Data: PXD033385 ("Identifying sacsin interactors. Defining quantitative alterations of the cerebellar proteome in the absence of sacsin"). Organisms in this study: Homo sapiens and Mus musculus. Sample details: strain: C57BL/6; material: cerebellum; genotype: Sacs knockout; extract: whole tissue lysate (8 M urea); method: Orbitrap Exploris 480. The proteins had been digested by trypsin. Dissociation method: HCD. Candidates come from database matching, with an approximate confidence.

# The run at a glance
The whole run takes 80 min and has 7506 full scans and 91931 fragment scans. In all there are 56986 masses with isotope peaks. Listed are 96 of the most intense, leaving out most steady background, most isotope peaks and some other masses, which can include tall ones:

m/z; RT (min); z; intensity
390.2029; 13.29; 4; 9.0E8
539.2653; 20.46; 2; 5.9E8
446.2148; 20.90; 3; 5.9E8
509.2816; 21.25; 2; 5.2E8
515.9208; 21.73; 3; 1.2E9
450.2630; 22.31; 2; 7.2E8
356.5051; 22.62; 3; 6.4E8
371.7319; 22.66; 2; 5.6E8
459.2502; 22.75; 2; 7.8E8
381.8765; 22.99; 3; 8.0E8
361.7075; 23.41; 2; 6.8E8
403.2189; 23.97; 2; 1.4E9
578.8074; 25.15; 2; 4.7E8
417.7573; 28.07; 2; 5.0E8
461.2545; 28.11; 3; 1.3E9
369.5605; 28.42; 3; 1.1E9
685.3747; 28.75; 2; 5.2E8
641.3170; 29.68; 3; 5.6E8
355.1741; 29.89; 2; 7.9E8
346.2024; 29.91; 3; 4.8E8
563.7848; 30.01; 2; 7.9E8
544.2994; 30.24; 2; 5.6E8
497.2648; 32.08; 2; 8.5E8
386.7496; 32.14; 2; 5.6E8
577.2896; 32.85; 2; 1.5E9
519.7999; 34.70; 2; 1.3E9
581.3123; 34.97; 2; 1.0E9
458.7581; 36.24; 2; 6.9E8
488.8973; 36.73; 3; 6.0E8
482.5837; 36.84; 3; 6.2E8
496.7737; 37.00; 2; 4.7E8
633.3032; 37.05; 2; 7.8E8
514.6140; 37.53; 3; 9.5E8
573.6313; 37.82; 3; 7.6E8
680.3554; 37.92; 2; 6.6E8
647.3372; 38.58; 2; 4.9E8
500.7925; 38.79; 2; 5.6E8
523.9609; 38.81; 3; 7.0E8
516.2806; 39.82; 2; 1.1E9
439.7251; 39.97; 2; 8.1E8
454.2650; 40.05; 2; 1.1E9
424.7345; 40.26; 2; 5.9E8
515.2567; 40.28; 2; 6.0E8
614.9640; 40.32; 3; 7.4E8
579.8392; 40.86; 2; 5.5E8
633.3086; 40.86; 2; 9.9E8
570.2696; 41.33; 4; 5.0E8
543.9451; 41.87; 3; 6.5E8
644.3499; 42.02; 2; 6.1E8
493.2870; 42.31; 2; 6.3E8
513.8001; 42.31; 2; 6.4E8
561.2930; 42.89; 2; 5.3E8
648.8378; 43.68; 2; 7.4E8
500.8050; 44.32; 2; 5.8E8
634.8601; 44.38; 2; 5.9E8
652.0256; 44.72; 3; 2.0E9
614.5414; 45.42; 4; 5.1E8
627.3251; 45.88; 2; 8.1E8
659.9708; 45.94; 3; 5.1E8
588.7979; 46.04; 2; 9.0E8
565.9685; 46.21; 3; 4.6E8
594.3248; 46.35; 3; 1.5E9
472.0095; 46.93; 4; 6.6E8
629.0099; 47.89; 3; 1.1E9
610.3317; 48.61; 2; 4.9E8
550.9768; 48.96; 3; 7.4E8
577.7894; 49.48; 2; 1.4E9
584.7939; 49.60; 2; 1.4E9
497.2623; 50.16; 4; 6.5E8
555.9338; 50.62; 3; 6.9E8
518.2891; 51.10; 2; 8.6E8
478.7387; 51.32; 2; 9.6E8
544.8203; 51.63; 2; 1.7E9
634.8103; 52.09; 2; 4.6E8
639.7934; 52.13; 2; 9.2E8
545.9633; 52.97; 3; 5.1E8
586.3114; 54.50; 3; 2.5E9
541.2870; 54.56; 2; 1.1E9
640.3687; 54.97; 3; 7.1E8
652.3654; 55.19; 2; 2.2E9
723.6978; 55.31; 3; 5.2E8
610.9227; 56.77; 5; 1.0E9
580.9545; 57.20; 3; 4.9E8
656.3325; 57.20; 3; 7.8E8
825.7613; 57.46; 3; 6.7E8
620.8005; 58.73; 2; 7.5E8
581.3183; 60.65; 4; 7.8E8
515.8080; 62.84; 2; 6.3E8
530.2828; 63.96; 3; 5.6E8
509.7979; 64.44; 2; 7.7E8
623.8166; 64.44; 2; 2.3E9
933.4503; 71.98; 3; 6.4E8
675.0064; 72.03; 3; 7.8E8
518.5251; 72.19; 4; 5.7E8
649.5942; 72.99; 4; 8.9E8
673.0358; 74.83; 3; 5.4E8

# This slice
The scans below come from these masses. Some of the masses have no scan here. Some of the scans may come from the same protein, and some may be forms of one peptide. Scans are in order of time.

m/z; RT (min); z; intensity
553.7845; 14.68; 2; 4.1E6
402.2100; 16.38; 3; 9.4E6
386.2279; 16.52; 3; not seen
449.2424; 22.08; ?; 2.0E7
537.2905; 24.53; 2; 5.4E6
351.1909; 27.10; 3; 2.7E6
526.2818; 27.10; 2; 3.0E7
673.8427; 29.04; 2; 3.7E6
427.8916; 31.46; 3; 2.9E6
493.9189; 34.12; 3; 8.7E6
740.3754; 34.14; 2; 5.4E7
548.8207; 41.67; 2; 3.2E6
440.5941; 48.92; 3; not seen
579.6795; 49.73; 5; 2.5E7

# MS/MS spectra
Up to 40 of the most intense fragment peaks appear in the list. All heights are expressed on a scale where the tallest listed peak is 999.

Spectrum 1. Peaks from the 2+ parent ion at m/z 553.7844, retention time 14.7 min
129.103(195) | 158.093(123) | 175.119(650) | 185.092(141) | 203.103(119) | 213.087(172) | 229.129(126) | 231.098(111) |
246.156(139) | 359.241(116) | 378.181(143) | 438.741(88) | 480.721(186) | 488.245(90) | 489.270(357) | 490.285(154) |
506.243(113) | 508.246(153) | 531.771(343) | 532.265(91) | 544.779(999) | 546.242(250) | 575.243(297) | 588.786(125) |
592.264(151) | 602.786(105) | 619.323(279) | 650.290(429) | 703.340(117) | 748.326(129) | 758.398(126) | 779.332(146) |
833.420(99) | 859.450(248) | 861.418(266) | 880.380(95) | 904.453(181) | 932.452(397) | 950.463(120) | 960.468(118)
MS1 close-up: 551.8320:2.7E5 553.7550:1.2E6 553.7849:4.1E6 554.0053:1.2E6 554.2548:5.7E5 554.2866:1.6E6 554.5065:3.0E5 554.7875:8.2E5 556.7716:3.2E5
Explained peaks: [(175.119, "y1 +R"), (246.156, "y2 +A"), (359.241, "y3 +I"), (490.285, "y4 +M"), (619.323, "y5 +E"), (438.741, "y7++ +TR"), (489.270, "y8++ +T"), (231.098, "b2 +ET"), (488.245, "b4 +TR"), (748.326, "b6 +EM"), (861.418, "b7 +I"), (932.452, "b8 +A"), (158.093, "y1-NH3"), (229.129, "y2-NH3"), (758.398, "y6-NH3"), (859.450, "y7-NH3"), (213.087, "b2-H2O"), (203.103, "a2"), (833.420, "a7"), (904.453, "a8"), (544.779, "p-H2O++")]
ID: ETTREMIAR
Match confidence: high, 99%
From: Mitochondrial carrier homolog 2 (Mtch2, Q791V5)

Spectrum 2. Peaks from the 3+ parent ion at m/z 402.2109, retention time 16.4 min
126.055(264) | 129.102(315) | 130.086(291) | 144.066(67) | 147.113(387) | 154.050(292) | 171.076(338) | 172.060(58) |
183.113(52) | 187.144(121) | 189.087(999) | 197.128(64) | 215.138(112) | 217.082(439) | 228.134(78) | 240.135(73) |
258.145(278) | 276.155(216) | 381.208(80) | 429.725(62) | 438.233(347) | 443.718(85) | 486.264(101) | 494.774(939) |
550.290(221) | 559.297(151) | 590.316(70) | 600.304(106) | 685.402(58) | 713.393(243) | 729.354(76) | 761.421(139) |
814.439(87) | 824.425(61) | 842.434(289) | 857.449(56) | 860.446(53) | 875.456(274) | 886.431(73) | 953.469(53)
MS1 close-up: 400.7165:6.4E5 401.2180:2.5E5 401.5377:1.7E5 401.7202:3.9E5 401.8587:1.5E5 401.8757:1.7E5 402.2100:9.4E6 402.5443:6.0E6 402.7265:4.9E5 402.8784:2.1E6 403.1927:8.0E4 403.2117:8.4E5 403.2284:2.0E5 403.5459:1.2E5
Explained peaks: [(147.113, "y1 +K"), (276.155, "y2 +E"), (761.421, "y6"), (381.208, "y6++"), (875.456, "y7 +N"), (438.233, "y7++"), (494.774, "y8++ +L"), (559.297, "y9++ +E"), (217.082, "b2 +SE"), (129.102, "y1-H2O"), (130.086, "y1-NH3"), (258.145, "y2-H2O"), (857.449, "y7-H2O"), (486.264, "y8-NH3++"), (550.290, "y9-H2O++"), (189.087, "a2"), (228.134, "internal LN")]
ID: SELNSRLEEK
Match confidence: high, 99%
From: Protein RUFY3 (Rufy3, Q9D394)

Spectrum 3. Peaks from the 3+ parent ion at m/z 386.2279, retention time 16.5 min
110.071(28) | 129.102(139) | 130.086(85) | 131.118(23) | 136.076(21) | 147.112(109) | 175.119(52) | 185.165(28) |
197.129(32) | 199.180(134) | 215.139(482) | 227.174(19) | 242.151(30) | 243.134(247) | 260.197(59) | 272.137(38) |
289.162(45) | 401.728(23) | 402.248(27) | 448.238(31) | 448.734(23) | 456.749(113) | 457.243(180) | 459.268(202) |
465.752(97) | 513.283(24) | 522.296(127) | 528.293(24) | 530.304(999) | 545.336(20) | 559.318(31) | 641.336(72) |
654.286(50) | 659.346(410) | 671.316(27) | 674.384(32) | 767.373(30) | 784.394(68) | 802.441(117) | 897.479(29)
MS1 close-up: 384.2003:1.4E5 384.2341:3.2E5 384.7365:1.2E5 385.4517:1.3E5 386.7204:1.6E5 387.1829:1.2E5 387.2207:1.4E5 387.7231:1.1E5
Explained peaks: [(147.112, "y1 +K"), (260.197, "y2 +I"), (545.336, "y4 +RE"), (674.384, "y5 +E"), (802.441, "y6 +Q"), (401.728, "y6++"), (465.752, "y7++ +Q"), (522.296, "y8++ +L"), (227.174, "b2 +LL"), (897.479, "b7"), (129.102, "y1-H2O"), (130.086, "y1-NH3"), (456.749, "y7-H2O++"), (457.243, "y7-NH3++"), (513.283, "y8-H2O++"), (199.180, "a2")]
ID: LLQQEREIK
Match confidence: high, 99%
From: Arginine--tRNA ligase, cytoplasmic (Rars1, Q9D0I9)

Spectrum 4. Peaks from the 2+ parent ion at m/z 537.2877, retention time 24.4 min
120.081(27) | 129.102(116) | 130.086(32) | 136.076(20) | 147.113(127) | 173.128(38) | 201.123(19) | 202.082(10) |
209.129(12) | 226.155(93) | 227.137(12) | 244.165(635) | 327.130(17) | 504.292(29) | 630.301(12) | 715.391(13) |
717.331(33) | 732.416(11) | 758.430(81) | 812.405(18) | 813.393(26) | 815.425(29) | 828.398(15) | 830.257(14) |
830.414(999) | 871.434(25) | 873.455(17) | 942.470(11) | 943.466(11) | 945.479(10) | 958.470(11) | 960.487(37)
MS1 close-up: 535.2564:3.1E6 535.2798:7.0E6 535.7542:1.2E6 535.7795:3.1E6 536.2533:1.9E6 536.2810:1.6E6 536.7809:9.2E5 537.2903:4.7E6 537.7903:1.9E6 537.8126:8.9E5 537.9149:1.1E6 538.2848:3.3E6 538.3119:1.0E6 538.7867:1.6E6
Explained peaks: [(147.113, "y1 +K"), (244.165, "y2 +P"), (873.455, "y7"), (960.487, "y8 +S"), (201.123, "b2 +IS"), (504.292, "b4 +FR"), (715.391, "b6 +PN"), (830.414, "b7 +D"), (129.102, "y1-H2O"), (130.086, "y1-NH3"), (226.155, "y2-H2O"), (227.137, "y2-NH3"), (942.470, "y8-H2O"), (943.466, "y8-NH3"), (812.405, "b7-H2O"), (813.393, "b7-NH3"), (173.128, "a2"), (327.130, "internal PND"), (120.081, "immonium F")]
ID: ISFRPNDPK
Match confidence: high, 99%
From: Sodium/potassium-transporting ATPase subunit beta-1 (Atp1b1, P14094)

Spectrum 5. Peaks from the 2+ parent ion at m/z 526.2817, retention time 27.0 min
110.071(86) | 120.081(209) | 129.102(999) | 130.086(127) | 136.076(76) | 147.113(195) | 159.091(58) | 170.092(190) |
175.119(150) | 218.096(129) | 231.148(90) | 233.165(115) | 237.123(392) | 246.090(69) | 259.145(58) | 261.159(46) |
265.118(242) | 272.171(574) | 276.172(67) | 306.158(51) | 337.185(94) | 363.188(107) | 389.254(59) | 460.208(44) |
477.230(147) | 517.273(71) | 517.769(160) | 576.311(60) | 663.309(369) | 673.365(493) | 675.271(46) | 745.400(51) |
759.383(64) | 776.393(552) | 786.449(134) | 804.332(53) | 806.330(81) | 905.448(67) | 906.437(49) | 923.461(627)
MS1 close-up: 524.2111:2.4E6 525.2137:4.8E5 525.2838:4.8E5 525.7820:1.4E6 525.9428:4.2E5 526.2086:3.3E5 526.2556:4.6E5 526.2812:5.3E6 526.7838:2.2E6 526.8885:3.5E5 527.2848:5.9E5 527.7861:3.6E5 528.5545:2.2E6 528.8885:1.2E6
Explained peaks: [(147.113, "y1 +K"), (363.188, "y3 +SE"), (477.230, "y4 +N"), (663.309, "y5 +W"), (776.393, "y6 +I"), (923.461, "y7 +F"), (276.172, "b2 +KF"), (389.254, "b3 +I"), (905.448, "b7"), (129.102, "y1-H2O"), (130.086, "y1-NH3"), (460.208, "y4-NH3"), (906.437, "y7-NH3"), (259.145, "b2-NH3"), (759.383, "b6-NH3"), (517.273, "p-H2O++"), (517.769, "p-NH3++"), (233.165, "internal FI-CO"), (261.159, "internal FI"), (120.081, "immonium F"), (159.091, "immonium W")]
ID: KFIWNSEK
Match confidence: high, 99%
From: Sodium/potassium-transporting ATPase subunit beta-1 (Atp1b1, P14094)

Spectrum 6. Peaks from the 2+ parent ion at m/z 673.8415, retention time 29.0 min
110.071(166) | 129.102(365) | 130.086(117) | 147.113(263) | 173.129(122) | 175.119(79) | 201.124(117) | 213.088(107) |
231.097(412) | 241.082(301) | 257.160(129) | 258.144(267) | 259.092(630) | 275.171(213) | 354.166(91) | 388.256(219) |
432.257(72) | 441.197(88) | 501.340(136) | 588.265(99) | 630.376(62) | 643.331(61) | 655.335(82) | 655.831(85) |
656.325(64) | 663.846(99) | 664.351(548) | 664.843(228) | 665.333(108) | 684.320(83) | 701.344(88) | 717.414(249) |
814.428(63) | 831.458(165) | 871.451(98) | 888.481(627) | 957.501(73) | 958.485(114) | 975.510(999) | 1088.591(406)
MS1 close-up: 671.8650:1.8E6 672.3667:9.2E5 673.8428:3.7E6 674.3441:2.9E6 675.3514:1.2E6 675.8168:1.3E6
Explained peaks: [(147.113, "y1 +K"), (275.171, "y2 +Q"), (388.256, "y3 +I"), (501.340, "y4 +L"), (630.376, "y5 +E"), (717.414, "y6 +S"), (831.458, "y7 +N"), (888.481, "y8 +G"), (975.510, "y9 +S"), (1088.591, "y10 +L"), (259.092, "b2 +EE"), (129.102, "y1-H2O"), (130.086, "y1-NH3"), (257.160, "y2-H2O"), (258.144, "y2-NH3"), (814.428, "y7-NH3"), (871.451, "y8-NH3"), (957.501, "y9-H2O"), (958.485, "y9-NH3"), (241.082, "b2-H2O"), (354.166, "b3-H2O"), (441.197, "b4-H2O"), (231.097, "a2"), (664.843, "p-H2O++"), (665.333, "p-NH3++"), (173.129, "internal LS-CO"), (201.124, "internal LS")]
ID: EELSGNSELIQK
Match confidence: high, 99%
From: Protein NDRG2 (Ndrg2, Q9QYG0)

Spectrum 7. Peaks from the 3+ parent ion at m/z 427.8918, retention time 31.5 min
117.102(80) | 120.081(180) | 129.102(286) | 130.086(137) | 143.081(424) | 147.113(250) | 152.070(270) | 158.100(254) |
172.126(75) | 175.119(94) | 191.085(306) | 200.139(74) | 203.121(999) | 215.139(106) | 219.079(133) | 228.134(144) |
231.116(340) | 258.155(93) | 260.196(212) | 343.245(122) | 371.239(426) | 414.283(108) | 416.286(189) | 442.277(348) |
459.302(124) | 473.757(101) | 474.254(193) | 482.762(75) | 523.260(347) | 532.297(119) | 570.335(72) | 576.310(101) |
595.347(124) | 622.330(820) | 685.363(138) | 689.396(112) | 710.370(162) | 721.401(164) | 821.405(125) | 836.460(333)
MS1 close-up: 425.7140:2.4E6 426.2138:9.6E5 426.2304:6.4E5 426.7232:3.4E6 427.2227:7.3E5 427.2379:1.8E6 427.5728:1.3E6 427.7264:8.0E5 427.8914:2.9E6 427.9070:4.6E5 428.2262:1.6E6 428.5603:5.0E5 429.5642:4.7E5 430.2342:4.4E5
Explained peaks: [(147.113, "y1 +K"), (576.310, "y5"), (689.396, "y6 +I"), (836.460, "y7 +F"), (482.762, "y8++ +Q"), (532.297, "y9++ +V"), (219.079, "b2 +SM"), (129.102, "y1-H2O"), (130.086, "y1-NH3"), (473.757, "y8-H2O++"), (474.254, "y8-NH3++"), (191.085, "a2"), (120.081, "immonium F")]
ID: SMVQFIGRESK
Match confidence: high, 99%
From: Mitochondrial carrier homolog 2 (Mtch2, Q791V5)

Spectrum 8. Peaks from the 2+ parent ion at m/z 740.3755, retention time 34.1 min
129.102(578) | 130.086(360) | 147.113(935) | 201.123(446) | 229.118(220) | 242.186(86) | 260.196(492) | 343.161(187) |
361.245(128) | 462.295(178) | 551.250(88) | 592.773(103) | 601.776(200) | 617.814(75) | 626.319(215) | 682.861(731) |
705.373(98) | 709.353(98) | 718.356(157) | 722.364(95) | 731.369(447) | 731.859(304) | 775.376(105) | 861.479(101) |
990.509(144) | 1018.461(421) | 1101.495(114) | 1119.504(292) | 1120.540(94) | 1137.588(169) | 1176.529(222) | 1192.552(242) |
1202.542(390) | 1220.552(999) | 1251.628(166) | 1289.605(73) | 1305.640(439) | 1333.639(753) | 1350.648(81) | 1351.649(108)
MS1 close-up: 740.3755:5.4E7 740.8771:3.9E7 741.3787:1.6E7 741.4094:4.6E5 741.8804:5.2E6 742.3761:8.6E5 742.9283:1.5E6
Explained peaks: [(147.113, "y1 +K"), (260.196, "y2 +L"), (361.245, "y3 +T"), (462.295, "y4 +T"), (705.373, "y7 +GGE"), (861.479, "y8 +R"), (1137.588, "y10 +FE"), (1251.628, "y11 +N"), (626.319, "y11++"), (682.861, "y12++ +L"), (229.118, "b2 +DL"), (343.161, "b3 +N"), (775.376, "b6 +FER"), (1018.461, "b9 +GGE"), (1119.504, "b10 +T"), (1220.552, "b11 +T"), (1333.639, "b12 +L"), (129.102, "y1-H2O"), (130.086, "y1-NH3"), (242.186, "y2-H2O"), (1101.495, "b10-H2O"), (551.250, "b10-H2O++"), (1202.542, "b11-H2O"), (601.776, "b11-H2O++"), (201.123, "a2"), (1192.552, "a11"), (1305.640, "a12"), (731.369, "p-H2O++"), (731.859, "p-NH3++")]
ID: DLNFERGGETTLK
Match confidence: high, 99%
From: Protein NDRG2 (Ndrg2, Q9QYG0)

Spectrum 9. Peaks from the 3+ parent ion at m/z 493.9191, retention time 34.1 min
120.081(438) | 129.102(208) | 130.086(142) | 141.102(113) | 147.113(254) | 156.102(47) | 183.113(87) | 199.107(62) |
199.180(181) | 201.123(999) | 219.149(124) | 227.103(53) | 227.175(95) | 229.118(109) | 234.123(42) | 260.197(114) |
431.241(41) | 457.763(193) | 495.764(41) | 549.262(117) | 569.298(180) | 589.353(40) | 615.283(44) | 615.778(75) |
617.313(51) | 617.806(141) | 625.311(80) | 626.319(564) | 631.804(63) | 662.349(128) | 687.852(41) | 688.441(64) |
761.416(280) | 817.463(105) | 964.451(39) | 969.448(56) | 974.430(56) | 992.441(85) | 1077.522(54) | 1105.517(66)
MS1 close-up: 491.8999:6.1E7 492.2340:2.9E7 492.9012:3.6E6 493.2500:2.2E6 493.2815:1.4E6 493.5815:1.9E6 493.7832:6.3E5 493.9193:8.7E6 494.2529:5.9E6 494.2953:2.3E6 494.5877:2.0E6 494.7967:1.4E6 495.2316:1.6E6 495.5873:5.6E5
The same neutral mass as scan 8, in a different charge state and at about the same time. The peaks in common include that scan's b2, y1, y2 and y11++.
Explained peaks: [(147.113, "y1 +K"), (260.197, "y2 +L"), (431.241, "y8++"), (495.764, "y9++ +E"), (569.298, "y10++ +F"), (626.319, "y11++ +N"), (229.118, "b2 +DL"), (129.102, "y1-H2O"), (130.086, "y1-NH3"), (617.313, "y11-H2O++"), (617.806, "y11-NH3++"), (201.123, "a2"), (120.081, "immonium F")]
ID: DLNFERGGETTLK
Match confidence: high, 99%
From: Protein NDRG2 (Ndrg2, Q9QYG0)

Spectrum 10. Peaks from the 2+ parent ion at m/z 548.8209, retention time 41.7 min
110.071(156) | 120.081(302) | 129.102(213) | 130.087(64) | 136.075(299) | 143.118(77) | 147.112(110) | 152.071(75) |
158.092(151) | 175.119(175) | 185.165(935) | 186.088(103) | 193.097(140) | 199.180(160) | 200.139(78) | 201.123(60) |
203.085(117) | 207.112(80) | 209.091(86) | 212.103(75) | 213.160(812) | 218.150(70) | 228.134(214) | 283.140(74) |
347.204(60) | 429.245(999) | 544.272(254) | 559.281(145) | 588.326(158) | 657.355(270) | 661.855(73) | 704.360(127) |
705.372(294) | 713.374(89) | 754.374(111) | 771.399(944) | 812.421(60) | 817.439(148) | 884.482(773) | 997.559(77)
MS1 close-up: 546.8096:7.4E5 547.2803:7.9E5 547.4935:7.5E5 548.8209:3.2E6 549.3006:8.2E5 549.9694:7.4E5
Explained peaks: [(147.112, "y1 +K"), (218.150, "y2 +A"), (429.245, "y4 +PN"), (544.272, "y5 +D"), (657.355, "y6 +I"), (771.399, "y7 +N"), (884.482, "y8 +I"), (997.559, "y9 +L"), (213.160, "b2 +VL"), (129.102, "y1-H2O"), (130.087, "y1-NH3"), (200.139, "y2-H2O"), (201.123, "y2-NH3"), (754.374, "y7-NH3"), (185.165, "a2"), (158.092, "internal NA-CO"), (186.088, "internal NA"), (212.103, "internal PN"), (228.134, "internal IN"), (283.140, "internal PNA")]
ID: VLINIDPNAK
Match confidence: high, 99%
From: Protein NDRG2 (Ndrg2, Q9QYG0)

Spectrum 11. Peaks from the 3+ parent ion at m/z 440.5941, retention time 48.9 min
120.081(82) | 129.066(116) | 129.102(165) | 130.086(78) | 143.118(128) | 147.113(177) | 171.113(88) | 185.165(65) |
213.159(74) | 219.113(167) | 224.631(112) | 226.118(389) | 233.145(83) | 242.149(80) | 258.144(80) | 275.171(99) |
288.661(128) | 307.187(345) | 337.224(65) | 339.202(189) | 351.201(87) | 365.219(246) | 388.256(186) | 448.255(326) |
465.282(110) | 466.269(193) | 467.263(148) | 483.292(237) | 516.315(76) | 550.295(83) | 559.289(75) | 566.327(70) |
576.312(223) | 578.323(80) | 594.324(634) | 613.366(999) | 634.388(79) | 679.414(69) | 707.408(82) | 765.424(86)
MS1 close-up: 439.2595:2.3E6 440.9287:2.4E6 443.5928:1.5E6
Explained peaks: [(147.113, "y1 +K"), (275.171, "y2 +Q"), (388.256, "y3 +I"), (516.315, "y4 +Q"), (613.366, "y5 +P"), (307.187, "y5++"), (365.219, "b4"), (466.269, "b5 +T"), (594.324, "b6 +Q"), (707.408, "b7 +I"), (129.102, "y1-H2O"), (130.086, "y1-NH3"), (258.144, "y2-NH3"), (448.255, "b5-H2O"), (576.312, "b6-H2O"), (337.224, "a4"), (566.327, "a6"), (679.414, "a7"), (143.118, "internal GL-CO"), (171.113, "internal GL"), (226.118, "internal PQ"), (242.149, "internal QI"), (339.202, "internal QIP"), (467.263, "internal QIPQ")]
ID: PPGLTQIPQIQK
Match confidence: high, 99%
From: Sodium/potassium-transporting ATPase subunit beta-1 (Atp1b1, P14094)

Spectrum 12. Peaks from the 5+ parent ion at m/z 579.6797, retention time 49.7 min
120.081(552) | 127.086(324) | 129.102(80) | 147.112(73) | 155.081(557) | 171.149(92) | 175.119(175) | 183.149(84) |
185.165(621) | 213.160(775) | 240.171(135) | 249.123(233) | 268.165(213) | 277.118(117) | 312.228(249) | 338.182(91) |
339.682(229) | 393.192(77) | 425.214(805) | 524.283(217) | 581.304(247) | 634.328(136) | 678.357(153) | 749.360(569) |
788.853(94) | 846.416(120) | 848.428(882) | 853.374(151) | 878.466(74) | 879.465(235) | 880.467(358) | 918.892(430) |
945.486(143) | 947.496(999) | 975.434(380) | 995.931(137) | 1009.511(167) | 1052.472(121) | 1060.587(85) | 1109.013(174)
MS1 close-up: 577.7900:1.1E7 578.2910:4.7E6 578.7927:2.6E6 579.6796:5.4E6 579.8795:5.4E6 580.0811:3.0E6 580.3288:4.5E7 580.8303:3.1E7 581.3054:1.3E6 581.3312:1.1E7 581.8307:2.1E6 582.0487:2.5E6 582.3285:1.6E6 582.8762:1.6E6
Explained peaks: [(175.119, "y1 +R"), (338.182, "y2 +Y"), (425.214, "y3 +S"), (524.283, "y4 +V"), (581.304, "y5 +G"), (678.357, "y6 +P"), (339.682, "y6++"), (155.081, "b2 +GP"), (268.165, "b3 +I"), (1109.013, "b19++"), (127.086, "a2"), (240.171, "a3")]
ID: GPILMELQTYRYHGHSMSDPGVSYR
Match confidence: fairly high, 90%
From: Pyruvate dehydrogenase E1 component subunit alpha, somatic form, mitochondrial (Pdha1, P35486) (or a close relative)

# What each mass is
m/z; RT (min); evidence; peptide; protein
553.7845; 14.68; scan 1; ETTREMIAR; Mtch2
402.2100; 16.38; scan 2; SELNSRLEEK; Rufy3
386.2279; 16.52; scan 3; LLQQEREIK; Rars1
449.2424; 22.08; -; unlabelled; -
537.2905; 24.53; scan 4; ISFRPNDPK; Atp1b1
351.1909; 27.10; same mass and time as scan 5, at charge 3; KFIWNSEK; Atp1b1
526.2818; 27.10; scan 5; KFIWNSEK; Atp1b1
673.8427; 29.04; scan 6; EELSGNSELIQK; Ndrg2
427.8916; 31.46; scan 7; SMVQFIGRESK; Mtch2
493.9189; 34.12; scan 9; DLNFERGGETTLK; Ndrg2
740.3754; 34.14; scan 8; DLNFERGGETTLK; Ndrg2
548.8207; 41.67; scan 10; VLINIDPNAK; Ndrg2
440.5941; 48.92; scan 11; PPGLTQIPQIQK; Atp1b1
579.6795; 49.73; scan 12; GPILMELQTYRYHGHSMSDPGVSYR; Pdha1 (or a close relative)

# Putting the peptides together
- Scans 1 and 7: 2 peptides of Mitochondrial carrier homolog 2 (Mtch2, Q791V5). These scans cover residues 123-131 and 148-158 of its 303 residues.
- Scans 4, 5 and 11: 3 peptides of Sodium/potassium-transporting ATPase subunit beta-1 (Atp1b1, P14094). These scans cover residues 14-21, 74-85 and 88-96 of its 304 residues.
- Scans 6, 8, 9 and 10: 3 peptides of Protein NDRG2 (Ndrg2, Q9QYG0). These scans cover residues 167-176, 205-216 and 242-254 of its 371 residues.